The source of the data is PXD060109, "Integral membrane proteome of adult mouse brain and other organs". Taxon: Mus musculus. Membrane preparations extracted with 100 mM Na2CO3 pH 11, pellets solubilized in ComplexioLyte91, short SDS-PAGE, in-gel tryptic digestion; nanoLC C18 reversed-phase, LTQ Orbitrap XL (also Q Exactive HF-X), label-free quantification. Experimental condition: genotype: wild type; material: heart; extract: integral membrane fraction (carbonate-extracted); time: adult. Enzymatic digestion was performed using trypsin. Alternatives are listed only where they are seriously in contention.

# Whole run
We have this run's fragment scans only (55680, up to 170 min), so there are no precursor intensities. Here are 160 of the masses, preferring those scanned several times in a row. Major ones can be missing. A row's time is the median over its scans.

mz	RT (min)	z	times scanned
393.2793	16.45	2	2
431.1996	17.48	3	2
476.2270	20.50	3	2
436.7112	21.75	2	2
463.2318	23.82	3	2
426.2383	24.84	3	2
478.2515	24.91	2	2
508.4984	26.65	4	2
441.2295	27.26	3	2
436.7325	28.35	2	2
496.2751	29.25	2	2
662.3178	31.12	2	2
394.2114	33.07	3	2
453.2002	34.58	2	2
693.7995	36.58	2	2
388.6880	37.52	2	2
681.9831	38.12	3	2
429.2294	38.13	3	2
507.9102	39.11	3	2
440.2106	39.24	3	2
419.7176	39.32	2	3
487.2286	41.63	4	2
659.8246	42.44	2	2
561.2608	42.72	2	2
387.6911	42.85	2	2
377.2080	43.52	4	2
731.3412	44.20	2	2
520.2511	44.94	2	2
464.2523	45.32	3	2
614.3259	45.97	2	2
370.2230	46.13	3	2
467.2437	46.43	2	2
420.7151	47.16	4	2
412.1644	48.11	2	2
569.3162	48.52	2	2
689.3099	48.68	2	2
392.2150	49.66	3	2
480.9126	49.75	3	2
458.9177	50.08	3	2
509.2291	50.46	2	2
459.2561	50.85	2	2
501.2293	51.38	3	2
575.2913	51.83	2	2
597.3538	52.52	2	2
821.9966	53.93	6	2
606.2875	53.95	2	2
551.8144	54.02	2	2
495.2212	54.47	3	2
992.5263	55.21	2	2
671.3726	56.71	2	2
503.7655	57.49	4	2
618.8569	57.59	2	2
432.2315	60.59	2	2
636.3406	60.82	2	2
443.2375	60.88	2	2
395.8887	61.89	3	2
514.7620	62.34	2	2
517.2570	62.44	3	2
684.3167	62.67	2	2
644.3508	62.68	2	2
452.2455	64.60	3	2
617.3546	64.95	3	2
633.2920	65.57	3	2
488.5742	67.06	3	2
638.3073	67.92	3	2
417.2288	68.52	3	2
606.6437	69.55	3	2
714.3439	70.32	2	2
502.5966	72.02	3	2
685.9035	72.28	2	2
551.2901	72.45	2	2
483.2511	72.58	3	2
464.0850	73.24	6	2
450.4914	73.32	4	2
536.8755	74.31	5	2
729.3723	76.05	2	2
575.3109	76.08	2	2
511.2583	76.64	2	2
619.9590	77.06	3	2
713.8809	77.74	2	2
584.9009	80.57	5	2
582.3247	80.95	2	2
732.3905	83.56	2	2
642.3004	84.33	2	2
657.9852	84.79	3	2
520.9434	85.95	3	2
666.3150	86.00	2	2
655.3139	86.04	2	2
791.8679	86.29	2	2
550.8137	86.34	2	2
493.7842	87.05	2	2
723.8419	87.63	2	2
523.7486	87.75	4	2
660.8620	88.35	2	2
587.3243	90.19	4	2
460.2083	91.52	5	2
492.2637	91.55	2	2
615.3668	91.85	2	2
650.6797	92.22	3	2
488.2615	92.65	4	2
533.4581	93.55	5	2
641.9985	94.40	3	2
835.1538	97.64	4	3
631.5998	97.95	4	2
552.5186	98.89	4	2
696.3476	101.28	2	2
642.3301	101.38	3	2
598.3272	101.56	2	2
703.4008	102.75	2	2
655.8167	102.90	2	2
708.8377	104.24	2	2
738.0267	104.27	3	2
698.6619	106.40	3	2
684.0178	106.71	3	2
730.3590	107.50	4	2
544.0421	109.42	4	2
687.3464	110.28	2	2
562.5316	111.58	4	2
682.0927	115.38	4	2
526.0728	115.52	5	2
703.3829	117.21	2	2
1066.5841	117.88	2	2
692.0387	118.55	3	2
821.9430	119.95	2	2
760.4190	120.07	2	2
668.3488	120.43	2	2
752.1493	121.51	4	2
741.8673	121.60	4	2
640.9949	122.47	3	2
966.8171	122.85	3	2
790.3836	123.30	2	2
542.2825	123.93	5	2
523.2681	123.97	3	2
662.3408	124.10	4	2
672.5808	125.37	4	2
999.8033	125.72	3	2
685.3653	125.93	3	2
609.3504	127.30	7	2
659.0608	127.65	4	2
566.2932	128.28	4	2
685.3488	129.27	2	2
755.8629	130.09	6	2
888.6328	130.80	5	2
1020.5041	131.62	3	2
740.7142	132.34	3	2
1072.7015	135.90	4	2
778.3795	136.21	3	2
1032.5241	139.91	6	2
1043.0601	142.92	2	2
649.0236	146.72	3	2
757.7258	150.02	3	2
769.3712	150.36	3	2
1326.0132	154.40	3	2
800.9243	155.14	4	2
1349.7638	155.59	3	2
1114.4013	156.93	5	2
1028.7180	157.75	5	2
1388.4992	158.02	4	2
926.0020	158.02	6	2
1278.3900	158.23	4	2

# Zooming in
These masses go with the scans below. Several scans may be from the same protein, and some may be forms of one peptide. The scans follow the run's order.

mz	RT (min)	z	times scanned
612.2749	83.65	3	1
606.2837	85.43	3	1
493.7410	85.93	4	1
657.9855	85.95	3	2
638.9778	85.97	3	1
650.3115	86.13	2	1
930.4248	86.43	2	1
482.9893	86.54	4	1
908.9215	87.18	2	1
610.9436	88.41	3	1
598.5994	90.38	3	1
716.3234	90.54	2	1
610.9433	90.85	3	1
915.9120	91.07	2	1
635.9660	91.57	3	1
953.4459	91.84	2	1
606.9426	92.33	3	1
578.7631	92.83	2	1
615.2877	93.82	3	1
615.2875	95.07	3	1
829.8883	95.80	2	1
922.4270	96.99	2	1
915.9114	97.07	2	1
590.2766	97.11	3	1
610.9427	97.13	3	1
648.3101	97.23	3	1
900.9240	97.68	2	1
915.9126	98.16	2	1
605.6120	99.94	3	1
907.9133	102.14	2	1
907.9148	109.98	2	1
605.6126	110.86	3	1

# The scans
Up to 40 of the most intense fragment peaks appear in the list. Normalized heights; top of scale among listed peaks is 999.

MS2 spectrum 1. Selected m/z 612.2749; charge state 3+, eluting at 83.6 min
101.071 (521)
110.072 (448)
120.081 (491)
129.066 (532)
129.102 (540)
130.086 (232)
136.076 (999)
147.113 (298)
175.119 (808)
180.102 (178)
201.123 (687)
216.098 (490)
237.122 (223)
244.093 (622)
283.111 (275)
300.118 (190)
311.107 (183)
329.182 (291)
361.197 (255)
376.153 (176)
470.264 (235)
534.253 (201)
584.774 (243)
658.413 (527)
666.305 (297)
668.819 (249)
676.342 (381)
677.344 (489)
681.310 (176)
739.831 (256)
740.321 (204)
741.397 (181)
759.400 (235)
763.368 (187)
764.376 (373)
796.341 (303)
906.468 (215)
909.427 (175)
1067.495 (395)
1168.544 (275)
Leading candidate: GADIM[Oxidation]YTGTLDC[Carbamidomethyl]W[Dioxidation]RK (90%)
Assignments: 101.071 a2; 129.066 b2; 129.102 y1-H2O; 130.086 y1-NH3; 136.076 Imm-Y; 147.113 y1; 216.098 a3; 244.093 b3; 283.111 M[Oxidation]Y-CO internal; 311.107 M[Oxidation]Y internal; 376.153 DIM[Oxidation] internal; 534.253 y8++; 584.774 y9++; 666.305 y10++; 681.310 y4; 739.831 y11++; 796.341 y5; 909.427 y6; 1067.495 y8; 1168.544 y9

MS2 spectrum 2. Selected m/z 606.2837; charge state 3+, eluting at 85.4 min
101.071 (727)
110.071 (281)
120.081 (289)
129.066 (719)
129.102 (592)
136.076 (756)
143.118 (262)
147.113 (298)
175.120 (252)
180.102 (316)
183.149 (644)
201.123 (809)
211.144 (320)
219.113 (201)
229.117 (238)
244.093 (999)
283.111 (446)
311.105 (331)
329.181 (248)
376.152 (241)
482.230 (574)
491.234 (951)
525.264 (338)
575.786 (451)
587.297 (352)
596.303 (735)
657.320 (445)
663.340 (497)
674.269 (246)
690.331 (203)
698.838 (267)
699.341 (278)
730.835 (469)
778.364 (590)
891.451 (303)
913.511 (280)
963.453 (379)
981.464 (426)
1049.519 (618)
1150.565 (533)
Relative to scan 1, the neutral mass is about 17.97 Da lighter. The peaks in common include that scan's b2, b3 and y1. Shifted by that mass, divided by the ion's charge: that scan's y4 to 663.340, y5 to 778.364, y6 to 891.451, y8 to 1049.519, y8++ to 525.264.
Leading candidate: GADIM[Oxidation]YTGTLDC[Propionamide]WRK (70%); alternatively anything else (30%)
Assignments: 101.071 a2; 129.066 b2; 129.102 y1-H2O; 136.076 Imm-Y; 147.113 y1; 201.123 DI-CO internal; 229.117 DI internal; 244.093 b3; 283.111 M[Oxidation]Y-CO internal; 311.105 M[Oxidation]Y internal; 376.152 DIM[Oxidation] internal; 525.264 y8++; 575.786 y9++; 657.320 y10++; 663.340 y4; 698.838 y11-CH4SO++; 699.341 y11-CH4SO++ isotope; 730.835 y11++; 778.364 y5; 891.451 y6; 1049.519 y8; 1150.565 y9

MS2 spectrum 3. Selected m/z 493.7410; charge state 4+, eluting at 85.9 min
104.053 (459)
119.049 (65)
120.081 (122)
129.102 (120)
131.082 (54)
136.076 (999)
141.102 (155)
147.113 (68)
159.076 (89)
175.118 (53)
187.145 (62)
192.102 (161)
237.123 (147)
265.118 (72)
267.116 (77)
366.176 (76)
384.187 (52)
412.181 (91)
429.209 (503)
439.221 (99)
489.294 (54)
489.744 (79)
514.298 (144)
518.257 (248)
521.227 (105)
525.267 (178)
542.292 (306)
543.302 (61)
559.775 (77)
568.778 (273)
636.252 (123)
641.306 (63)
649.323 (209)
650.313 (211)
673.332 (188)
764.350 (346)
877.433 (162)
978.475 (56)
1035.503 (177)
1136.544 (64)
Leading candidate: [Carbamidomethyl]-KGADIMYTGTLDC[Carbamidomethyl]WRK (35%); alternatively K[Carbamidomethyl]GADIMYTGTLDC[Carbamidomethyl]WRK (25%); alternatively KGAD[Carbamidomethyl]IMYTGTLDC[Carbamidomethyl]WRK (10%); alternatively anything else (30%)
The peaks do not settle the modification site.
Assignments for the leading candidate: 104.053 Imm-M; 129.102 y1-H2O; 131.082 TG-CO internal; 136.076 Imm-Y; 147.113 y1; 159.076 TG internal; 237.123 YT-CO internal; 265.118 YT internal; 412.181 b4-NH3; 429.209 b4; 439.221 y6++; 489.294 y3; 489.744 y7++; 514.298 a5; 518.257 y8++; 525.267 b5-NH3; 542.292 b5; 559.775 y9-H2O++; 568.778 y9++; 641.306 y10-H2O++; 649.323 y4; 650.313 y10++; 673.332 b6; 764.350 y5; 877.433 y6; 978.475 y7; 1035.503 y8; 1136.544 y9

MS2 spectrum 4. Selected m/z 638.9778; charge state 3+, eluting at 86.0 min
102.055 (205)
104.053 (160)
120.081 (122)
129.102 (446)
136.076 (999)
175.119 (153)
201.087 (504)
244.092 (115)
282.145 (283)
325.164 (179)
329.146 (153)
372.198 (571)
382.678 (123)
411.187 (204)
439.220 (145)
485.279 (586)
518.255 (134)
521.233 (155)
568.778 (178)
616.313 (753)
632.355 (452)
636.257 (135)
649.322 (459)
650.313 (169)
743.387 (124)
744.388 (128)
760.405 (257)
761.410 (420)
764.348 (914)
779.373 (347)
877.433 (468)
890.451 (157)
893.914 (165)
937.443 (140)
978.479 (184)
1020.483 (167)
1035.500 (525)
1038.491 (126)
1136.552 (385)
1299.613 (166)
Leading candidate: KGADIMYTGTLDC[Carbamidomethyl]WRK (99%)
Assignments: 104.053 Imm-M; 120.081 b3-H2O++; 129.102 y1-H2O; 136.076 Imm-Y; 244.092 GAD internal; 325.164 y4++; 382.678 y5++; 439.220 y6++; 518.255 y8++; 568.778 y9++; 616.313 b6; 649.322 y4; 650.313 y10++; 764.348 y5; 779.373 b7; 877.433 y6; 893.914 y15++; 937.443 b9; 978.479 y7; 1020.483 b10-H2O; 1035.500 y8; 1038.491 b10; 1136.552 y9; 1299.613 y10

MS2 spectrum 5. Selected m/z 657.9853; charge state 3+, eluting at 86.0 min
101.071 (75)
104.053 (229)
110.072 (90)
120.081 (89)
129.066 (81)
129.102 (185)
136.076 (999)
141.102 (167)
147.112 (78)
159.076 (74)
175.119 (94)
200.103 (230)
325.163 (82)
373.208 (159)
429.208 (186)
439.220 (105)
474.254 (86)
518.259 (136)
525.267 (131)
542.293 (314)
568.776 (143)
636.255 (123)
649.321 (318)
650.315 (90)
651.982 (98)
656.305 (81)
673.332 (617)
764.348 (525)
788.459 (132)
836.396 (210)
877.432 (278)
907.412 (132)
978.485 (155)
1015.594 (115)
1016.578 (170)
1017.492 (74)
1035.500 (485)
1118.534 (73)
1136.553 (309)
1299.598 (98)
Leading candidate: [Carbamidomethyl]-KGADIMYTGTLDC[Carbamidomethyl]WRK (40%); alternatively K[Carbamidomethyl]GADIMYTGTLDC[Carbamidomethyl]WRK (20%); alternatively KGAD[Carbamidomethyl]IMYTGTLDC[Carbamidomethyl]WRK (15%); alternatively anything else (25%)
The peaks do not settle the modification site.
Assignments for the leading candidate: 101.071 GA-CO internal; 104.053 Imm-M; 129.066 GA internal; 129.102 y1-H2O; 136.076 Imm-Y; 147.112 y1; 159.076 TG internal; 325.163 y4++; 373.208 TGTL internal; 429.208 b4; 439.220 y6++; 518.259 y8++; 525.267 b5-NH3; 542.293 b5; 568.776 y9++; 649.321 y4; 650.315 y10++; 651.982 precursor-H2O+++; 656.305 b6-NH3; 673.332 b6; 764.348 y5; 836.396 b7; 877.432 y6; 978.485 y7; 1017.492 y8-H2O; 1035.500 y8; 1118.534 y9-H2O; 1136.553 y9; 1299.598 y10

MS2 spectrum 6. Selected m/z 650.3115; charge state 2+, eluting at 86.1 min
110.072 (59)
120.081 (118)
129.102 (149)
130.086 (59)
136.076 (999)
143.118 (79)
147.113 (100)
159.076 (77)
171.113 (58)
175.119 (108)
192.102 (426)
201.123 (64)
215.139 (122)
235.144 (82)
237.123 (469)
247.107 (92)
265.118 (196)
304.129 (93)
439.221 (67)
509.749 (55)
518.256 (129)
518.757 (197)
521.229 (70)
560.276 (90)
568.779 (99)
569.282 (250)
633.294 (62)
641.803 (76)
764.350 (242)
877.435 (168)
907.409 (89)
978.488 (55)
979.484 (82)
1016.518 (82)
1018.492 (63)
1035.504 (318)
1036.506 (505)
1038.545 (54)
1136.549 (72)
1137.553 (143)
Compared with scan 4, the neutral mass is about 615.30 Da lighter. The peaks in common include scan 4's y5, y6, y6++, y7, y8, y8++, y9 and y9++.
Leading candidate: YTGTLDC[Carbamidomethyl]WRK (99%)
Assignments: 129.102 y1-H2O; 130.086 y1-NH3; 136.076 Imm-Y; 147.113 y1; 159.076 TG internal; 215.139 TL internal; 237.123 a2; 247.107 b2-H2O; 265.118 b2; 304.129 b3-H2O; 439.221 y6++; 518.256 y8++; 568.779 y9++; 633.294 b6-H2O; 641.803 precursor-NH3++; 764.350 y5; 877.435 y6; 978.488 y7; 1035.504 y8; 1136.549 y9

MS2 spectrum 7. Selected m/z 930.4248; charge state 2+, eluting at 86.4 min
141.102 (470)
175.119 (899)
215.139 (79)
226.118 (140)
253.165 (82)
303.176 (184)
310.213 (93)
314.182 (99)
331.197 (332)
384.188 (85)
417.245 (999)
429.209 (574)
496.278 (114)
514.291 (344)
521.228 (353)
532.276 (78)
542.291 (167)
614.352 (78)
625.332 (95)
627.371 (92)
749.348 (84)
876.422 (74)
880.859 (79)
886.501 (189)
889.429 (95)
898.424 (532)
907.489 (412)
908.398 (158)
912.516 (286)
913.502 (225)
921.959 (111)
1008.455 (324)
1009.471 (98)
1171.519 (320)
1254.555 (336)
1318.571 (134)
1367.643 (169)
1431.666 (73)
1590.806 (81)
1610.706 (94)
Leading candidate: K[Carbamidomethyl]GADIM[Oxidation]YTGTLDC[Carbamidomethyl]WR (60%); alternatively [Carbamidomethyl]-KGADIM[Oxidation]YTGTLDC[Carbamidomethyl]WR (10%); alternatively anything else (30%)
The peaks do not settle the modification site.
Assignments for the leading candidate: 175.119 y1; 226.118 b2-NH3; 314.182 b3; 429.209 b4; 521.228 y3; 542.291 b5; 625.332 b6-CH4SO; 898.424 precursor-CH4SO++; 1008.455 y8; 1171.519 y9; 1254.555 y10-CH4SO; 1367.643 y11-CH4SO

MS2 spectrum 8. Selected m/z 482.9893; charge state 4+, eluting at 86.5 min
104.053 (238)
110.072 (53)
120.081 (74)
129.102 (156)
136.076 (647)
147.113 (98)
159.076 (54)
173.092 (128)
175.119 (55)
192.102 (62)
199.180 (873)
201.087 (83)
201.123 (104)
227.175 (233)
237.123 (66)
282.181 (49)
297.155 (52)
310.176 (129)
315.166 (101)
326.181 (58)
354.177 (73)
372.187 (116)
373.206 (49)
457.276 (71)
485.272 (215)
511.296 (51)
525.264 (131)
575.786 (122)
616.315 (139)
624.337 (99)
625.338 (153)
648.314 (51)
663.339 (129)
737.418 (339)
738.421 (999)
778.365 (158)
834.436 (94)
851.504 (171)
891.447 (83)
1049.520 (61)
Compared with scan 4, the neutral mass is about 14.02 Da heavier. Shared peaks include that scan's b6. Shifted by that mass, divided by the ion's charge: that scan's y4 to 663.339, y5 to 778.365, y6 to 891.447, y8 to 1049.520, y8++ to 525.264.
Leading candidate: KGADIMYTGTLDC[Propionamide]WRK (70%); alternatively anything else (30%)
Assignments: 104.053 Imm-M; 120.081 b3-H2O++; 129.102 y1-H2O; 136.076 Imm-Y; 147.113 y1; 354.177 b4-H2O; 372.187 b4; 373.206 TGTL internal; 457.276 a5; 485.272 b5; 525.264 y8++; 575.786 y9++; 616.315 b6; 648.314 y10-H2O++; 663.339 y4; 778.365 y5; 891.447 y6; 1049.520 y8

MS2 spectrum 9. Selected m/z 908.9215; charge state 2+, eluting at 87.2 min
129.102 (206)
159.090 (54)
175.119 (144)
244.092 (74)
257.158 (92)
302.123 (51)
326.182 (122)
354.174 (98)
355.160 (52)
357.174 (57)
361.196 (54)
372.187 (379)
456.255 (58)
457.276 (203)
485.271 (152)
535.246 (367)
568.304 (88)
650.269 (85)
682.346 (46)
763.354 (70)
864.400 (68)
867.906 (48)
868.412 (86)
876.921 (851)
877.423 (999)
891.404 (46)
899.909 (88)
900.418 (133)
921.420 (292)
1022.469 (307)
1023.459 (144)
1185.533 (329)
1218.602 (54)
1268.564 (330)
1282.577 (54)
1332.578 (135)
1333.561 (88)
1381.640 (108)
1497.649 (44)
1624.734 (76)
Leading candidate: KGADIM[Oxidation]YTGTLDC[Propionamide]WR (90%)
Assignments: 159.090 Imm-W; 175.119 y1; 244.092 GAD internal; 257.158 b3; 354.174 b4-H2O; 355.160 b4-NH3; 357.174 GADI internal; 361.196 y2; 372.187 b4; 457.276 a5; 485.271 b5; 535.246 y3; 568.304 b6-CH4SO; 650.269 y4; 763.354 y5; 864.400 y6; 876.921 precursor-CH4SO++; 877.423 precursor-CH4SO++ isotope; 899.909 precursor-H2O++; 900.418 precursor-H2O++ isotope; 921.420 y7; 1022.469 y8; 1185.533 y9; 1218.602 b12-CH4SO; 1268.564 y10-CH4SO; 1332.578 y10; 1624.734 y14-CH4SO

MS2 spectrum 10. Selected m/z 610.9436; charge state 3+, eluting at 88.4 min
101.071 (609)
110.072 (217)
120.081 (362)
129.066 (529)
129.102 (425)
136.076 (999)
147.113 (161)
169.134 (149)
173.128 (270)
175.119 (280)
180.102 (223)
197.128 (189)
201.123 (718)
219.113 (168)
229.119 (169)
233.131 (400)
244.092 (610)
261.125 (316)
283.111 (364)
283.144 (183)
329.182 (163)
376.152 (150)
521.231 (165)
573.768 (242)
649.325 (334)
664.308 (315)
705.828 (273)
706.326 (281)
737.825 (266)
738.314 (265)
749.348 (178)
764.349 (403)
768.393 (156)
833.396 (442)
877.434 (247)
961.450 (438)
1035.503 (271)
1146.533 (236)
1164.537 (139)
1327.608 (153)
Relative to scan 1, the neutral mass is about 3.99 Da lighter. Shared peaks include that scan's b2, b3 and y1. Shifted by that mass, divided by the ion's charge: that scan's y9 to 1164.537, y10++ to 664.308, y11++ to 737.825.
Leading candidate: GADIM[Oxidation]YT[Formyl]GTLDC[Carbamidomethyl]WRK (90%)
Assignments: 101.071 a2; 129.066 b2; 129.102 y1-H2O; 136.076 Imm-Y; 147.113 y1; 201.123 DI-CO internal; 229.119 DI internal; 233.131 IM[Oxidation]-CO internal; 244.092 b3; 261.125 IM[Oxidation] internal; 376.152 DIM[Oxidation] internal; 573.768 y9-H2O++; 649.325 y4; 664.308 y10++; 705.828 y11-CH4SO++; 706.326 y11-CH4SO++ isotope; 737.825 y11++; 764.349 y5; 877.434 y6; 961.450 y7-NH3; 1035.503 y8; 1146.533 y9-H2O; 1164.537 y9; 1327.608 y10

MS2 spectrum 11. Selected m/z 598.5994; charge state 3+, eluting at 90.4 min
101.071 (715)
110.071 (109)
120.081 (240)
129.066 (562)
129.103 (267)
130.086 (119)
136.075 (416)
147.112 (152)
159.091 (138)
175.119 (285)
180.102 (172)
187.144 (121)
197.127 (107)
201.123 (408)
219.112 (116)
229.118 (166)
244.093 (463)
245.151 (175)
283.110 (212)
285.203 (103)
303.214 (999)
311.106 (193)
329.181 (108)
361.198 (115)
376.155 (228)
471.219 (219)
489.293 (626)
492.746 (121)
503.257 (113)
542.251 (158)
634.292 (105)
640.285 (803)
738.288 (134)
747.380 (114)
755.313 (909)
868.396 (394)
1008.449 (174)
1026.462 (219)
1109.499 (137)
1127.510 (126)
Relative to scan 10, the neutral mass is about 37.03 Da lighter. Recurring here: that scan's b2, b3 and y1. Shifted by that mass: that scan's y9 to 1127.510.
Leading candidate: GADIM[Oxidation]YTGTLDC[Trioxidation]WRK (90%)
Assignments: 101.071 a2; 129.066 b2; 129.103 y1-H2O; 130.086 y1-NH3; 136.075 Imm-Y; 147.112 y1; 159.091 Imm-W; 201.123 DI-CO internal; 229.118 DI internal; 244.093 b3; 245.151 y3++; 283.110 M[Oxidation]Y-CO internal; 285.203 y2-H2O; 303.214 y2; 311.106 M[Oxidation]Y internal; 376.155 DIM[Oxidation] internal; 489.293 y3; 640.285 y4; 738.288 y5-NH3; 755.313 y5; 868.396 y6; 1008.449 y8-H2O; 1026.462 y8; 1109.499 y9-H2O; 1127.510 y9

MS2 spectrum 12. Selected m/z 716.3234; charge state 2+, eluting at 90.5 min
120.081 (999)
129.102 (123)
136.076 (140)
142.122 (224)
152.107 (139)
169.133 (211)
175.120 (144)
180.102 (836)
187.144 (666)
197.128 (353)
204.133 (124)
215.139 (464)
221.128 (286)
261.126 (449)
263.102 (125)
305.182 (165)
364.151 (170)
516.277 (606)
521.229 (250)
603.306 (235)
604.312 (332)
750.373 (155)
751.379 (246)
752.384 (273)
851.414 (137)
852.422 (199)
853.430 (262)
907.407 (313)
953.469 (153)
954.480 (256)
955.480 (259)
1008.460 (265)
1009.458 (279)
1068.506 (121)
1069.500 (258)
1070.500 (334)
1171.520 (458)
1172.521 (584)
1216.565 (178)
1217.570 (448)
Leading candidate: IM[Oxidation]YTGTLDC[Carbamidomethyl]WR (99%)
Assignments: 136.076 Imm-Y; 175.120 y1; 197.128 b2-CH4SO; 261.126 b2; 521.229 y3; 907.407 y7; 1008.460 y8; 1009.458 y8 isotope; 1171.520 y9; 1172.521 y9 isotope

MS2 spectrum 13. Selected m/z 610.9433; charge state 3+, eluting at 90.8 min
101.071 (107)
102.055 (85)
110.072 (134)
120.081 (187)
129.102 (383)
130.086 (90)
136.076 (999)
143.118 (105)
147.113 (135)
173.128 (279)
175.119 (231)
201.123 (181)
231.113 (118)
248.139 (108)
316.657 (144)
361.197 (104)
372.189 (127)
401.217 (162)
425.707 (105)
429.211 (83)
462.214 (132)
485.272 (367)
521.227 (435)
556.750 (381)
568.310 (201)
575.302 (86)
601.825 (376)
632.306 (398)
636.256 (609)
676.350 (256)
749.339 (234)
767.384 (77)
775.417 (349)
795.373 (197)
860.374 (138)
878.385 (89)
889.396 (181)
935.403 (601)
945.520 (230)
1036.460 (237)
Against scan 9, the neutral mass is about 13.98 Da heavier. The peaks in common include that scan's b4, b5, y1 and y2. Shifted by that mass: that scan's y6 to 878.385, y7 to 935.403, y8 to 1036.460.
Leading candidate: KGADIM[Oxidation]YTGT[Formyl]LDC[Carbamidomethyl]WR (90%)
Assignments: 120.081 b3-H2O++; 136.076 Imm-Y; 175.119 y1; 316.657 b6++; 361.197 y2; 372.189 b4; 485.272 b5; 521.227 y3; 568.310 b6-CH4SO; 632.306 b6; 636.256 y4; 749.339 y5; 795.373 b7; 860.374 y6-H2O; 878.385 y6; 935.403 y7; 1036.460 y8

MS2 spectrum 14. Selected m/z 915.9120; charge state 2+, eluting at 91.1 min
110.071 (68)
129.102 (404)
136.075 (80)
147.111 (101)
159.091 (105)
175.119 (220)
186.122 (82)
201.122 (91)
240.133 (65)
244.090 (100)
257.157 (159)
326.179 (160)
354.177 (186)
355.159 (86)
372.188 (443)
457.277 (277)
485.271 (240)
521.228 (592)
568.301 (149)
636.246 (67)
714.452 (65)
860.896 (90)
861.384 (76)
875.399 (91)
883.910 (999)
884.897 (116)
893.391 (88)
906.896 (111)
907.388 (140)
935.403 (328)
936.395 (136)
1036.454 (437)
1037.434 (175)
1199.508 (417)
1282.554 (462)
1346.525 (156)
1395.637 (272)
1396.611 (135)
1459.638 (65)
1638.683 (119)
Same neutral mass as scan 13, in a different charge state and at about the same time. Shared peaks include scan 13's b4, b5, y1, y3, y4, y7 and y8.
Leading candidate: KGADIM[Oxidation]YTGT[Formyl]LDC[Carbamidomethyl]WR (85%); alternatively anything else (15%)
Assignments: 136.075 Imm-Y; 159.091 Imm-W; 175.119 y1; 186.122 b2; 240.133 b3-NH3; 257.157 b3; 354.177 b4-H2O; 355.159 b4-NH3; 372.188 b4; 457.277 a5; 485.271 b5; 521.228 y3; 636.246 y4; 883.910 precursor-CH4SO++; 906.896 precursor-H2O++; 907.388 precursor-NH3++; 935.403 y7; 936.395 b9-NH3; 1036.454 y8; 1199.508 y9; 1282.554 y10-CH4SO; 1346.525 y10; 1395.637 y11-CH4SO; 1459.638 y11; 1638.683 b14-H2O

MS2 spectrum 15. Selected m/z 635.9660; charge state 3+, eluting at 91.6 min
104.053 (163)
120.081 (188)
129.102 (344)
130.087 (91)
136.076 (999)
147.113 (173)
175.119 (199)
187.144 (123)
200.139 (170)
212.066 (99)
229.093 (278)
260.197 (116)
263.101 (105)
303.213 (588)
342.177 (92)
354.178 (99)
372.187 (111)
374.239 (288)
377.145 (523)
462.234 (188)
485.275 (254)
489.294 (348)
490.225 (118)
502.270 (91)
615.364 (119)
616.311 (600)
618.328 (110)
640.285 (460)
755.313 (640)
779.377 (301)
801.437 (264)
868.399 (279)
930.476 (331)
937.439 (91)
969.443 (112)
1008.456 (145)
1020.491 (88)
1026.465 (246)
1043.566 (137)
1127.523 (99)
Relative to scan 4, the neutral mass is about 9.04 Da lighter. Shared peaks include that scan's b6, b7 and b9. Moved by the same mass: that scan's y4 to 640.285, y5 to 755.313, y6 to 868.399, y7 to 969.443, y8 to 1026.465.
Leading candidate: KGADIMYTGTLDC[Trioxidation]WRK (90%)
Assignments: 104.053 Imm-M; 120.081 b3-H2O++; 129.102 y1-H2O; 130.087 y1-NH3; 136.076 Imm-Y; 147.113 y1; 303.213 y2; 354.178 b4-H2O; 372.187 b4; 485.275 b5; 489.294 y3; 616.311 b6; 640.285 y4; 755.313 y5; 779.377 b7; 868.399 y6; 937.439 b9; 969.443 y7; 1008.456 y8-H2O; 1026.465 y8; 1127.523 y9

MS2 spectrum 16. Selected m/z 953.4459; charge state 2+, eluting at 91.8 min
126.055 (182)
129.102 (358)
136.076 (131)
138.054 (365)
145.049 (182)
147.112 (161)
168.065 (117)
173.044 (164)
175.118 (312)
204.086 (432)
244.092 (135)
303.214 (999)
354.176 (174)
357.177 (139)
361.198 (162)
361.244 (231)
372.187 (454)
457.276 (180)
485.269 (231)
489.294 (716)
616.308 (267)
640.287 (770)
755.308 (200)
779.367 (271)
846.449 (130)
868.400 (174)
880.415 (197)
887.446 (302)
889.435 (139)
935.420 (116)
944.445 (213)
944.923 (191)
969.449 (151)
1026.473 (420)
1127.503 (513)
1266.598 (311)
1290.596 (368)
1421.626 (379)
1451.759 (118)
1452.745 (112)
The same neutral mass as scan 15, in a different charge state and at about the same time. The peaks in common include that scan's y2, y3, y4, y5, y6, y7, y8 and y9.
Leading candidate: KGADIMYTGTLDC[Trioxidation]WRK (90%)
Assignments: 129.102 y1-H2O; 136.076 Imm-Y; 147.112 y1; 244.092 GAD internal; 303.214 y2; 354.176 b4-H2O; 357.177 GADI internal; 372.187 b4; 457.276 a5; 485.269 b5; 489.294 y3; 616.308 b6; 640.287 y4; 755.308 y5; 779.367 b7; 868.400 y6; 880.415 b8; 944.445 precursor-H2O++; 944.923 precursor-NH3++; 969.449 y7; 1026.473 y8; 1127.503 y9; 1266.598 b12; 1290.596 y10; 1421.626 y11

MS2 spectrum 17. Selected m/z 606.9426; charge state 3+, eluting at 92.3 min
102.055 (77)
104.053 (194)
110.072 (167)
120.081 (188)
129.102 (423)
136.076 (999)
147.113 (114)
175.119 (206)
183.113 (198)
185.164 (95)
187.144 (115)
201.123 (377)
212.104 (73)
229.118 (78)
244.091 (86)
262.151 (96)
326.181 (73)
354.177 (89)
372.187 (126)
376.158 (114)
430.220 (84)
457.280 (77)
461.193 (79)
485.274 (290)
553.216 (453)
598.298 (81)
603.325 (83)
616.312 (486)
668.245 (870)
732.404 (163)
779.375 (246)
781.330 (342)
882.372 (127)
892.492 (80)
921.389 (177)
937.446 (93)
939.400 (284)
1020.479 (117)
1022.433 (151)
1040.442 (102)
Against scan 4, the neutral mass is about 96.11 Da lighter. Recurring here: scan 4's b6, b7 and b9. Moved by the same mass: scan 4's y4 to 553.216 (y3 here), y5 to 668.245 (y4 here), y6 to 781.330 (y5 here), y7 to 882.372 (y6 here), y8 to 939.400 (y7 here).
Leading candidate: KGADIMYTGTLDC[Carbamidomethyl]W[Dioxidation]R (90%)
Assignments: 104.053 Imm-M; 120.081 b3-H2O++; 136.076 Imm-Y; 175.119 y1; 201.123 DI-CO internal; 229.118 DI internal; 244.091 GAD internal; 354.177 b4-H2O; 372.187 b4; 376.158 y2-NH3; 457.280 a5; 461.193 y7-H2O++; 485.274 b5; 553.216 y3; 598.298 b6-H2O; 616.312 b6; 668.245 y4; 779.375 b7; 781.330 y5; 882.372 y6; 921.389 y7-H2O; 937.446 b9; 939.400 y7; 1020.479 b10-H2O; 1022.433 y8-H2O; 1040.442 y8

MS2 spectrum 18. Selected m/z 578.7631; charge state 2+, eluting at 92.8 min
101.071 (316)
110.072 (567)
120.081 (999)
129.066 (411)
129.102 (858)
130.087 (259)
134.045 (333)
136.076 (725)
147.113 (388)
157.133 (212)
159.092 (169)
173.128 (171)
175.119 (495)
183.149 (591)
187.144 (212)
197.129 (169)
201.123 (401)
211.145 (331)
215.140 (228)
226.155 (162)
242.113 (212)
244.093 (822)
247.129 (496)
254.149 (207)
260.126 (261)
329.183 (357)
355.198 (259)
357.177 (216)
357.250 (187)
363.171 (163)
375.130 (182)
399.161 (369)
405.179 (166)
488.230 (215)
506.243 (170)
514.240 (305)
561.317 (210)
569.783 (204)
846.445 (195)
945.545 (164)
Leading candidate: GADIMYTGTLD (99%)
Assignments: 101.071 a2; 129.066 b2; 134.045 y1; 136.076 Imm-Y; 242.113 TGT-H2O internal; 244.093 b3; 247.129 y2; 260.126 TGT internal; 329.183 a4; 357.177 b4; 488.230 y5-H2O; 506.243 y5

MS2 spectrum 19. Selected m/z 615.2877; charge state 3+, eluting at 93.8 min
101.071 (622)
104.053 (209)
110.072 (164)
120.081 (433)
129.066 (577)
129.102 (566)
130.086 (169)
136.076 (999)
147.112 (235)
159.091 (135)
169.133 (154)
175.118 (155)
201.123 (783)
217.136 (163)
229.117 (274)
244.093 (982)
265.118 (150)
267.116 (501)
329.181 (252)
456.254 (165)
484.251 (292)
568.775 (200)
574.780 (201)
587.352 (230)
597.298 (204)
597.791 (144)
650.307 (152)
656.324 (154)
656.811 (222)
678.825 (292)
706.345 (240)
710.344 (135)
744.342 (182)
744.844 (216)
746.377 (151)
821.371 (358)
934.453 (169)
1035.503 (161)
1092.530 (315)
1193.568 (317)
Leading candidate: GADIMYTGTLD[Carbamidomethyl]C[Carbamidomethyl]WRK (20%); alternatively GADIMYTGTLDC[Carbamidomethyl]WRK[Carbamidomethyl] (5%); alternatively anything else (75%)
The peaks do not settle the modification site.
Assignments for the leading candidate: 101.071 a2; 104.053 Imm-M; 129.066 b2; 129.102 y1-H2O; 130.086 y1-NH3; 136.076 Imm-Y; 147.112 y1; 159.091 Imm-W; 201.123 DI-CO internal; 229.117 DI internal; 244.093 b3; 265.118 YT internal; 597.298 y9++; 678.825 y10++; 744.342 y11++; 744.844 y11++ isotope; 821.371 y5; 934.453 y6; 1035.503 y7; 1092.530 y8; 1193.568 y9

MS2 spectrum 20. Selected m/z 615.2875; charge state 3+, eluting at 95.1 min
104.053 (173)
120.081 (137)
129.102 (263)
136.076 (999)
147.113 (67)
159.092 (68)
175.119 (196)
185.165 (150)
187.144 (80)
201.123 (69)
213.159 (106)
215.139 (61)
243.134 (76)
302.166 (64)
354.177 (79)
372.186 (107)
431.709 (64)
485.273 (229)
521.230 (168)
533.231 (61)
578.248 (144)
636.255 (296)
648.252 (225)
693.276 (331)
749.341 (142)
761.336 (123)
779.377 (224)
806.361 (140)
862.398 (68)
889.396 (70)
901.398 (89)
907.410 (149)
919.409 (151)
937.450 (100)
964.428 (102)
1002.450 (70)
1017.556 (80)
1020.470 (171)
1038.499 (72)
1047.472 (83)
Compared with scan 17, this peptide measures about 25.03 Da heavier. The peaks in common include that scan's b4, b5, b7, b9 and y1. Moved by the same mass: that scan's y4 to 693.276, y5 to 806.361, y6 to 907.410, y7 to 964.428.
Leading candidate: KGADIMYTGTLD[Carbamidomethyl]C[Carbamidomethyl]WR (70%); alternatively anything else (30%)
Assignments: 104.053 Imm-M; 120.081 b3-H2O++; 136.076 Imm-Y; 159.092 Imm-W; 175.119 y1; 187.144 TL-CO internal; 215.139 TL internal; 354.177 b4-H2O; 372.186 b4; 431.709 b8-H2O++; 485.273 b5; 521.230 y3; 693.276 y4; 779.377 b7; 806.361 y5; 889.396 y6-H2O; 907.410 y6; 937.450 b9; 964.428 y7; 1038.499 b10; 1047.472 y8-H2O

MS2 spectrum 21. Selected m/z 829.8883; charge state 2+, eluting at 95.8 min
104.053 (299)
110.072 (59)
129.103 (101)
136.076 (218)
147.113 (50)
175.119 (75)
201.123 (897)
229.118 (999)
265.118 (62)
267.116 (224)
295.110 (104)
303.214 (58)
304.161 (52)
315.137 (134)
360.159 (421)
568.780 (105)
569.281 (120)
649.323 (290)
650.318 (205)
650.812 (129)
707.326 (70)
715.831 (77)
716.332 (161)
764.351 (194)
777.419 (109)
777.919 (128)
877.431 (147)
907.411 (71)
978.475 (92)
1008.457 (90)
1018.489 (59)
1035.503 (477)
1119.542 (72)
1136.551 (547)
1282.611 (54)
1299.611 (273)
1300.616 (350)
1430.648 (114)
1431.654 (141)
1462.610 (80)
Against scan 4, the neutral mass is about 256.15 Da lighter. Shared peaks include that scan's y4, y5, y6, y7, y8, y9, y9++ and y10. Shifted by that mass: that scan's b6 to 360.159 (b3 here).
Leading candidate: DIMYTGTLDC[Carbamidomethyl]WRK (99%)
Assignments: 104.053 Imm-M; 129.103 y1-H2O; 136.076 Imm-Y; 147.113 y1; 201.123 a2; 229.118 b2; 265.118 YT internal; 267.116 MY-CO internal; 295.110 MY internal; 303.214 y2; 360.159 b3; 568.780 y9++; 569.281 y9++ isotope; 649.323 y4; 715.831 y11++; 764.351 y5; 877.431 y6; 978.475 y7; 1035.503 y8; 1136.551 y9; 1299.611 y10; 1300.616 y10 isotope; 1430.648 y11; 1431.654 y11 isotope

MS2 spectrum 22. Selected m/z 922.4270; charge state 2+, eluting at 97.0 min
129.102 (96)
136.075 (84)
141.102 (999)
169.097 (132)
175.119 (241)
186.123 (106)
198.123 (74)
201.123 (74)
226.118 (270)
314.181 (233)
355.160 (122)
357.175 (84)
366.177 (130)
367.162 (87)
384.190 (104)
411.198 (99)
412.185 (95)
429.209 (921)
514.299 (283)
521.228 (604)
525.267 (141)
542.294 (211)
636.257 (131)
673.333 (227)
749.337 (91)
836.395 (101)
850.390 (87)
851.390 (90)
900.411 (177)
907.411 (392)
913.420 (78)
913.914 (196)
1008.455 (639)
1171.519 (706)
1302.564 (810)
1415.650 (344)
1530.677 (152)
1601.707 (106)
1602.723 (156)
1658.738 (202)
Compared with scan 14, this peptide measures about 13.03 Da heavier. Shared peaks include that scan's y1, y3 and y4.
Leading candidate: [Carbamidomethyl]-KGADIMYTGTLDC[Carbamidomethyl]WR (85%); alternatively K[Carbamidomethyl]GADIMYTGTLDC[Carbamidomethyl]WR (5%)
The peaks do not settle the modification site.
Assignments for the leading candidate: 136.075 Imm-Y; 175.119 y1; 186.123 b1; 226.118 b2-NH3; 314.181 b3; 357.175 GADI internal; 411.198 b4-H2O; 412.185 b4-NH3; 429.209 b4; 514.299 a5; 521.228 y3; 525.267 b5-NH3; 542.294 b5; 636.257 y4; 673.333 b6; 749.337 y5; 836.395 b7; 850.390 y6; 851.390 y6 isotope; 907.411 y7; 913.420 precursor-H2O++; 913.914 precursor-NH3++; 1008.455 y8; 1171.519 y9; 1302.564 y10; 1415.650 y11; 1530.677 y12; 1601.707 y13; 1602.723 y13 isotope; 1658.738 y14

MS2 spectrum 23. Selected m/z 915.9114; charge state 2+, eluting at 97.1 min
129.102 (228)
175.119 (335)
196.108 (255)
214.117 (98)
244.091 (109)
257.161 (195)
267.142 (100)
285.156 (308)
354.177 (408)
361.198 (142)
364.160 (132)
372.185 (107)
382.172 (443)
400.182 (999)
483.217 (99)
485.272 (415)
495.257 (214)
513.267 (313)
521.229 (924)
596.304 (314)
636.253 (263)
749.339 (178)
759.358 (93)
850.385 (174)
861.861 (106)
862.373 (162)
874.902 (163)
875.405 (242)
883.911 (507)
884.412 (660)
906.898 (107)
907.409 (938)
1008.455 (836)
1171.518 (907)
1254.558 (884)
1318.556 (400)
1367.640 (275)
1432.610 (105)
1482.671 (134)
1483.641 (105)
The same neutral mass as scan 13, in a different charge state, but 6 min later. A modification may sit on another residue here, which would move the fragments between the two sites. The peaks in common include scan 13's y1, y2, y3, y4 and y5.
Leading candidate: [Formyl]-KGADIM[Oxidation]YTGTLDC[Carbamidomethyl]WR (85%); alternatively anything else (15%)
Assignments: 129.102 a1; 175.119 y1; 196.108 b2-H2O; 214.117 b2; 244.091 GAD internal; 257.161 a3; 267.142 b3-H2O; 285.156 b3; 361.198 y2; 372.185 a4; 382.172 b4-H2O; 400.182 b4; 485.272 a5; 495.257 b5-H2O; 513.267 b5; 521.229 y3; 596.304 b6-CH4SO; 636.253 y4; 749.339 y5; 850.385 y6; 883.911 precursor-CH4SO++; 884.412 precursor-CH4SO++ isotope; 906.898 precursor-H2O++; 907.409 y7; 1008.455 y8; 1171.518 y9; 1254.558 y10-CH4SO; 1318.556 y10; 1367.640 y11-CH4SO; 1482.671 y12-CH4SO

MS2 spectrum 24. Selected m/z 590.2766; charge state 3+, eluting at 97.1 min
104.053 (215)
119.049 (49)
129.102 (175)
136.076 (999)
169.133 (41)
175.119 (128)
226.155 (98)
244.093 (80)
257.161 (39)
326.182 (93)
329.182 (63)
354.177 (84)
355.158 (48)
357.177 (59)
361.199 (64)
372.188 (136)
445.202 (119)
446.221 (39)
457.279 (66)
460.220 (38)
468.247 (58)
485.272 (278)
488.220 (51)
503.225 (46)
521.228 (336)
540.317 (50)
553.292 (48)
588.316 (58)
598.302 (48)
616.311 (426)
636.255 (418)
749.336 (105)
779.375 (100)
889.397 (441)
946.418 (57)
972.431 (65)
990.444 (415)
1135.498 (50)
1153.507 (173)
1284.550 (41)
Relative to scan 22, this peptide measures about 75.03 Da lighter. Shared peaks include that scan's y1, y3, y4 and y5.
Leading candidate: KGADIMYTGT[Dehydrated]LDC[Carbamidomethyl]WR (85%); alternatively anything else (15%)
Assignments: 104.053 Imm-M; 136.076 Imm-Y; 175.119 y1; 244.093 GAD internal; 257.161 b3; 354.177 b4-H2O; 355.158 b4-NH3; 357.177 GADI internal; 361.199 y2; 372.188 b4; 445.202 y7++; 457.279 a5; 460.220 b9-H2O++; 468.247 b5-NH3; 485.272 b5; 521.228 y3; 588.316 a6; 598.302 b6-H2O; 616.311 b6; 636.255 y4; 749.336 y5; 779.375 b7; 889.397 y7; 972.431 y8-H2O; 990.444 y8; 1135.498 y9-H2O; 1153.507 y9; 1284.550 y10

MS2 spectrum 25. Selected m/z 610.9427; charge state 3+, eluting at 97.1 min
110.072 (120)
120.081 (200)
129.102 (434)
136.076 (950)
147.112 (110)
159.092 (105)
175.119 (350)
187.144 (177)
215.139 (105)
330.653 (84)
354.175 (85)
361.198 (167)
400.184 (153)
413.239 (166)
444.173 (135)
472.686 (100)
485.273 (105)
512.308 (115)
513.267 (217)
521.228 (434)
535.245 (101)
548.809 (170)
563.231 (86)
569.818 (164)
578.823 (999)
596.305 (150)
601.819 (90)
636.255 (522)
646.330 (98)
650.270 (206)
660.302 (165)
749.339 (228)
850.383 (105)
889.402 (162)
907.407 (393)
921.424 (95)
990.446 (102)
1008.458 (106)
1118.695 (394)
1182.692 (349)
Leading candidate: [Formyl]-KGADIM[Oxidation]YTGTLDC[Carbamidomethyl]WR (45%); alternatively anything else (55%)
Assignments: 129.102 a1; 136.076 Imm-Y; 159.092 Imm-W; 175.119 y1; 187.144 TL-CO internal; 215.139 TL internal; 330.653 b6++; 361.198 y2; 400.184 b4; 485.273 a5; 513.267 b5; 521.228 y3; 596.305 b6-CH4SO; 636.255 y4; 660.302 b6; 749.339 y5; 850.383 y6; 889.402 y7-H2O; 907.407 y7; 990.446 y8-H2O; 1008.458 y8

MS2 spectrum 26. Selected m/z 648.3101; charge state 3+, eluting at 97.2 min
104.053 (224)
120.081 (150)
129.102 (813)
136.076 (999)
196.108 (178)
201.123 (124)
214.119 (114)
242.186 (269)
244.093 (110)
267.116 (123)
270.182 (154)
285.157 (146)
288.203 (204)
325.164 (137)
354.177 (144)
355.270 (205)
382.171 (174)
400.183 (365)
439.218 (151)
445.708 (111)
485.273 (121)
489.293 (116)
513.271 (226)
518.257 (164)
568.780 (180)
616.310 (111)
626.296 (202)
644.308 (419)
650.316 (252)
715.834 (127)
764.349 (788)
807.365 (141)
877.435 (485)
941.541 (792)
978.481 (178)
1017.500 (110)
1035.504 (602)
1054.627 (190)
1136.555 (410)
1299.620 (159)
Compared with scan 4, the neutral mass is about 28.00 Da heavier. Recurring here: that scan's y6++, y7, y8, y8++, y9, y9++, y10 and y10++. Moved by the same mass: that scan's b6 to 644.308, b7 to 807.365.
Leading candidate: [Formyl]-KGADIMYTGTLDC[Carbamidomethyl]WRK (90%)
Assignments: 104.053 Imm-M; 129.102 a1; 136.076 Imm-Y; 196.108 b2-H2O; 214.119 b2; 244.093 GAD internal; 285.157 b3; 325.164 y4++; 382.171 b4-H2O; 400.183 b4; 439.218 y6++; 445.708 b8-H2O++; 485.273 a5; 489.293 y3; 513.271 b5; 518.257 y8++; 568.780 y9++; 616.310 a6; 626.296 b6-H2O; 644.308 b6; 650.316 y10++; 715.834 y11++; 764.349 y5; 807.365 b7; 877.435 y6; 978.481 y7; 1017.500 y8-H2O; 1035.504 y8; 1136.555 y9; 1299.620 y10

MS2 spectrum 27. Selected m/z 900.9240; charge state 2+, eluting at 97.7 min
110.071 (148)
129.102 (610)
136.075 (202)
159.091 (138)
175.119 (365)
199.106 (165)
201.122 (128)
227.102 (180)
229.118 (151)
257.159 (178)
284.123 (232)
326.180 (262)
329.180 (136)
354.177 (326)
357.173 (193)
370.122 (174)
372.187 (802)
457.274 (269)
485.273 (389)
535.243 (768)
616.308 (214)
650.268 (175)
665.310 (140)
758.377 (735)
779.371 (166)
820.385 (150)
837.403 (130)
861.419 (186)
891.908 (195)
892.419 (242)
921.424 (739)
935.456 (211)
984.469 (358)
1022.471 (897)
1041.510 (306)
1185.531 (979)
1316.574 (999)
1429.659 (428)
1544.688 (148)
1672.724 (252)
Against scan 9, the neutral mass is about 16.00 Da lighter. The peaks in common include scan 9's b4, b5, y1, y3, y4, y7, y8 and y9. Shifted by that mass: that scan's y10 to 1316.574.
Leading candidate: KGADIMYTGTLDC[Propionamide]WR (75%); alternatively anything else (25%)
Assignments: 136.075 Imm-Y; 159.091 Imm-W; 175.119 y1; 201.122 DI-CO internal; 229.118 DI internal; 257.159 b3; 354.177 b4-H2O; 357.173 GADI internal; 372.187 b4; 457.274 a5; 485.273 b5; 535.243 y3; 616.308 b6; 650.268 y4; 779.371 b7; 891.908 precursor-H2O++; 892.419 precursor-NH3++; 921.424 y7; 1022.471 y8; 1185.531 y9; 1316.574 y10; 1429.659 y11; 1544.688 y12; 1672.724 y14

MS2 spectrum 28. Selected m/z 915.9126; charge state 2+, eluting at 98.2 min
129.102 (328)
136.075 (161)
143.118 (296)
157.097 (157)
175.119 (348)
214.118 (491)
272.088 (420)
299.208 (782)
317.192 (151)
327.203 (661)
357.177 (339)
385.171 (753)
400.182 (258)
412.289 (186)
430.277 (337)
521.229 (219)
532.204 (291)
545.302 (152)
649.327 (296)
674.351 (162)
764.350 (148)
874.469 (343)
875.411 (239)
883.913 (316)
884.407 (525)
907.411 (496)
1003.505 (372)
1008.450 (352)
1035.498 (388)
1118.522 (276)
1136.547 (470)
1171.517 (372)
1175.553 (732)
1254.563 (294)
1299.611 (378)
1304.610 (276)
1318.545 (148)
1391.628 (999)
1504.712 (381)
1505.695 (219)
Same precursor as scan 23. A modification may sit on another residue here, which would move the fragments between the two sites. Recurring here: scan 23's b2, b4, y1, y3, y7, y8, y9 and y10.
Leading candidate: K[Formyl]GADIM[Oxidation]YTGTLDC[Carbamidomethyl]WR (75%); alternatively [Formyl]-KGADIM[Oxidation]YTGTLDC[Carbamidomethyl]WR (15%)
The peaks do not settle the modification site.
Assignments for the leading candidate: 129.102 a1; 136.075 Imm-Y; 175.119 y1; 214.118 b2; 357.177 GADI internal; 400.182 b4; 521.229 y3; 883.913 precursor-CH4SO++; 884.407 precursor-CH4SO++ isotope; 907.411 y7; 1008.450 y8; 1171.517 y9; 1254.563 y10-CH4SO; 1318.545 y10

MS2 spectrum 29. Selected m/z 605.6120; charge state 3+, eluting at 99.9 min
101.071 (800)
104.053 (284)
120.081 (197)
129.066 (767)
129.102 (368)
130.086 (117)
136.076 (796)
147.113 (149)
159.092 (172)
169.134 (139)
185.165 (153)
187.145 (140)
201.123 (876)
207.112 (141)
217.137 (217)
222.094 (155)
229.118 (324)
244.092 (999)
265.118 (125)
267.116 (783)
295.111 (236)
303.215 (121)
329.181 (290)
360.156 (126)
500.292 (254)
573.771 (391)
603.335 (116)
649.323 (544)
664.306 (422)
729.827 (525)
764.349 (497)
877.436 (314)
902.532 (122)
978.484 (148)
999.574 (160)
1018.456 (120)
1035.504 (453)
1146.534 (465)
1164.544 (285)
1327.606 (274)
Against scan 10, the neutral mass is about 15.99 Da lighter. Recurring here: scan 10's y1, y4, y5, y6, y8, y9, y10 and y10++. Moved by the same mass, divided by the ion's charge: scan 10's y11++ to 729.827.
Leading candidate: GADIMYT[Formyl]GTLDC[Carbamidomethyl]WRK (90%)
Assignments: 101.071 a2; 104.053 Imm-M; 129.066 b2; 129.102 y1-H2O; 130.086 y1-NH3; 136.076 Imm-Y; 147.113 y1; 159.092 Imm-W; 201.123 DI-CO internal; 229.118 DI internal; 244.092 b3; 267.116 MY-CO internal; 295.111 MY internal; 303.215 y2; 360.156 DIM internal; 573.771 y9-H2O++; 649.323 y4; 664.306 y10++; 729.827 y11++; 764.349 y5; 877.436 y6; 978.484 y7; 1035.504 y8; 1146.534 y9-H2O; 1164.544 y9; 1327.606 y10

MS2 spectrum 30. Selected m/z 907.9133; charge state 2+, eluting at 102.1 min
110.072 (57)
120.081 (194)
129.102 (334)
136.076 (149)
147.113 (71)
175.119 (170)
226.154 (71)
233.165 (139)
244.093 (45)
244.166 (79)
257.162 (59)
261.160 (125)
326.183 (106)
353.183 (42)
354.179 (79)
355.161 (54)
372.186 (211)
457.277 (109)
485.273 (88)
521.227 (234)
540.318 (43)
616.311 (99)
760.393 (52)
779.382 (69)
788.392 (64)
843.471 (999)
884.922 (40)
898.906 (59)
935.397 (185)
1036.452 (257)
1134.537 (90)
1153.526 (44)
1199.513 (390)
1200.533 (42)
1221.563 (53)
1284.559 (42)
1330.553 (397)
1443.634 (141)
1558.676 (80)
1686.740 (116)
Against scan 13, the neutral mass is about 16.00 Da lighter. Shared peaks include scan 13's b4, b5, y1, y3, y7 and y8. Shifted by that mass: that scan's b6 to 616.311, b7 to 779.382.
Leading candidate: KGADIMYTGT[Formyl]LDC[Carbamidomethyl]WR (80%); alternatively anything else (20%)
Assignments: 136.076 Imm-Y; 175.119 y1; 244.093 GAD internal; 257.162 b3; 354.179 b4-H2O; 355.161 b4-NH3; 372.186 b4; 457.277 a5; 485.273 b5; 521.227 y3; 616.311 b6; 779.382 b7; 898.906 precursor-H2O++; 935.397 y7; 1036.452 y8; 1199.513 y9; 1330.553 y10; 1443.634 y11; 1558.676 y12; 1686.740 y14

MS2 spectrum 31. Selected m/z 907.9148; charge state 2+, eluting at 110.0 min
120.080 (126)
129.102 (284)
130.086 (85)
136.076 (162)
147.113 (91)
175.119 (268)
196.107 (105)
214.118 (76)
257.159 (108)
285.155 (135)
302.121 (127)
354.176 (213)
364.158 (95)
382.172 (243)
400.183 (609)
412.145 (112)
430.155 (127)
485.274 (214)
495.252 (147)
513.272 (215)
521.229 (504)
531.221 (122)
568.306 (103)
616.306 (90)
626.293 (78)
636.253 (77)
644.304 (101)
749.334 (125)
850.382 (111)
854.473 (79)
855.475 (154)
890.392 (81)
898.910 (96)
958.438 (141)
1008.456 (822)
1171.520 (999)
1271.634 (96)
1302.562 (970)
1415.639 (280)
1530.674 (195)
Against scan 13, the neutral mass is about 15.99 Da lighter. The peaks in common include scan 13's y1, y3, y4 and y5.
Leading candidate: [Formyl]-KGADIMYTGTLDC[Carbamidomethyl]WR (80%); alternatively K[Formyl]GADIMYTGTLDC[Carbamidomethyl]WR (5%)
The peaks do not settle the modification site.
Assignments for the leading candidate: 129.102 a1; 136.076 Imm-Y; 175.119 y1; 196.107 b2-H2O; 214.118 b2; 257.159 a3; 285.155 b3; 382.172 b4-H2O; 400.183 b4; 485.274 a5; 495.252 b5-H2O; 513.272 b5; 521.229 y3; 626.293 b6-H2O; 636.253 y4; 644.304 b6; 749.334 y5; 850.382 y6; 890.392 b8-H2O; 898.910 precursor-H2O++; 1008.456 y8; 1171.520 y9; 1302.562 y10; 1415.639 y11; 1530.674 y12

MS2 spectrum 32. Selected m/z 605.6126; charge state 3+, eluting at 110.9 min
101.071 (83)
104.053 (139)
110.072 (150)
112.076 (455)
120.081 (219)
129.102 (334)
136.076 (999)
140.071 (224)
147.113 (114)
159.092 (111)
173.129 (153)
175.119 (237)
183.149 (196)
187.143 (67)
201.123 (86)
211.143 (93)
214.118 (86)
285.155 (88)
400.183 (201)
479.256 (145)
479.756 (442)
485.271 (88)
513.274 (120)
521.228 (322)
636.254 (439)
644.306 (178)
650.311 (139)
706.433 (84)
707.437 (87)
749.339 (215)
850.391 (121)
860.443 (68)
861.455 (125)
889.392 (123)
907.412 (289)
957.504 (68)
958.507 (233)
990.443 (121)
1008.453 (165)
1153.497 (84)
Against scan 13, the neutral mass is about 15.99 Da lighter. Shared peaks include that scan's y1, y3, y4 and y5.
Leading candidate: [Formyl]-KGADIMYTGTLDC[Carbamidomethyl]WR (55%); alternatively K[Formyl]GADIMYTGTLDC[Carbamidomethyl]WR (25%); alternatively anything else (20%)
The peaks do not settle the modification site.
Assignments for the leading candidate: 104.053 Imm-M; 129.102 a1; 136.076 Imm-Y; 159.092 Imm-W; 175.119 y1; 214.118 b2; 285.155 b3; 400.183 b4; 521.228 y3; 636.254 y4; 644.306 b6; 749.339 y5; 850.391 y6; 889.392 y7-H2O; 907.412 y7; 990.443 y8-H2O; 1008.453 y8; 1153.497 y9-H2O

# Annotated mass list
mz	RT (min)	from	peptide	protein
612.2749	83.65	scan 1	GADIM[Oxidation]YTGTLDC[Carbamidomethyl]W[Dioxidation]RK	Slc25a4
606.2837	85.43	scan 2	GADIM[Oxidation]YTGTLDC[Propionamide]WRK (uncertain)	Slc25a4, if the peptide is right
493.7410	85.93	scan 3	[Carbamidomethyl]-KGADIMYTGTLDC[Carbamidomethyl]WRK (only a guess)	Slc25a4, if the peptide is right
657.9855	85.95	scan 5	[Carbamidomethyl]-KGADIMYTGTLDC[Carbamidomethyl]WRK (only a guess)	Slc25a4, if the peptide is right
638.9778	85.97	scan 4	KGADIMYTGTLDC[Carbamidomethyl]WRK	Slc25a4
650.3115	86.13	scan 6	YTGTLDC[Carbamidomethyl]WRK	Slc25a4 (or a close relative)
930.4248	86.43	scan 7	K[Carbamidomethyl]GADIM[Oxidation]YTGTLDC[Carbamidomethyl]WR (uncertain)	Slc25a4, if the peptide is right
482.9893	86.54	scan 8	KGADIMYTGTLDC[Propionamide]WRK (uncertain)	Slc25a4, if the peptide is right
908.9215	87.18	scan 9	KGADIM[Oxidation]YTGTLDC[Propionamide]WR	Slc25a4
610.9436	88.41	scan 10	GADIM[Oxidation]YT[Formyl]GTLDC[Carbamidomethyl]WRK	Slc25a4
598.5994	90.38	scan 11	GADIM[Oxidation]YTGTLDC[Trioxidation]WRK	Slc25a4
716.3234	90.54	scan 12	IM[Oxidation]YTGTLDC[Carbamidomethyl]WR	Slc25a4 (or a close relative)
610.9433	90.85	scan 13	KGADIM[Oxidation]YTGT[Formyl]LDC[Carbamidomethyl]WR	Slc25a4
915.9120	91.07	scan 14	KGADIM[Oxidation]YTGT[Formyl]LDC[Carbamidomethyl]WR	Slc25a4
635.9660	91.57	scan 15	KGADIMYTGTLDC[Trioxidation]WRK	Slc25a4
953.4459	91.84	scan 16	KGADIMYTGTLDC[Trioxidation]WRK	Slc25a4
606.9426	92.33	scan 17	KGADIMYTGTLDC[Carbamidomethyl]W[Dioxidation]R	Slc25a4
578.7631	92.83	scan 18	GADIMYTGTLD	Slc25a4
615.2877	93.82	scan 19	GADIMYTGTLD[Carbamidomethyl]C[Carbamidomethyl]WRK (only a guess)	Slc25a4, if the peptide is right
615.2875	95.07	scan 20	KGADIMYTGTLD[Carbamidomethyl]C[Carbamidomethyl]WR (uncertain)	Slc25a4, if the peptide is right
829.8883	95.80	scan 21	DIMYTGTLDC[Carbamidomethyl]WRK	Slc25a4 (or a close relative)
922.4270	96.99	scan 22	[Carbamidomethyl]-KGADIMYTGTLDC[Carbamidomethyl]WR (site uncertain)	Slc25a4
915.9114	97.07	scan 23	[Formyl]-KGADIM[Oxidation]YTGTLDC[Carbamidomethyl]WR	Slc25a4
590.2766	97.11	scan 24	KGADIMYTGT[Dehydrated]LDC[Carbamidomethyl]WR	Slc25a4
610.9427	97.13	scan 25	[Formyl]-KGADIM[Oxidation]YTGTLDC[Carbamidomethyl]WR (only a guess)	Slc25a4, if the peptide is right
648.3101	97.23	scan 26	[Formyl]-KGADIMYTGTLDC[Carbamidomethyl]WRK	Slc25a4
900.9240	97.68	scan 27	KGADIMYTGTLDC[Propionamide]WR (uncertain)	Slc25a4, if the peptide is right
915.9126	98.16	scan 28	K[Formyl]GADIM[Oxidation]YTGTLDC[Carbamidomethyl]WR (site uncertain)	Slc25a4
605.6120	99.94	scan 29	GADIMYT[Formyl]GTLDC[Carbamidomethyl]WRK	Slc25a4
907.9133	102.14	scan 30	KGADIMYTGT[Formyl]LDC[Carbamidomethyl]WR (uncertain)	Slc25a4, if the peptide is right
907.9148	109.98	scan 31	[Formyl]-KGADIMYTGTLDC[Carbamidomethyl]WR (site uncertain)	Slc25a4
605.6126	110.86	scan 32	[Formyl]-KGADIMYTGTLDC[Carbamidomethyl]WR (site uncertain)	Slc25a4

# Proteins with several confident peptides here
- Scans 1, 4, 6, 9, 10, 11, 12, 13, 14, 15, 16, 17, 18, 21, 22, 23, 24, 26, 28, 29, 31 and 32: 7 peptides of ADP/ATP translocase 1 (Slc25a4, P48962). These scans cover residues 245-260 of its 298 residues. 3 of the peptides could also come from a close relative. Scans 2, 3, 5, 7, 8, 19, 20, 25, 27 and 30 may belong here too.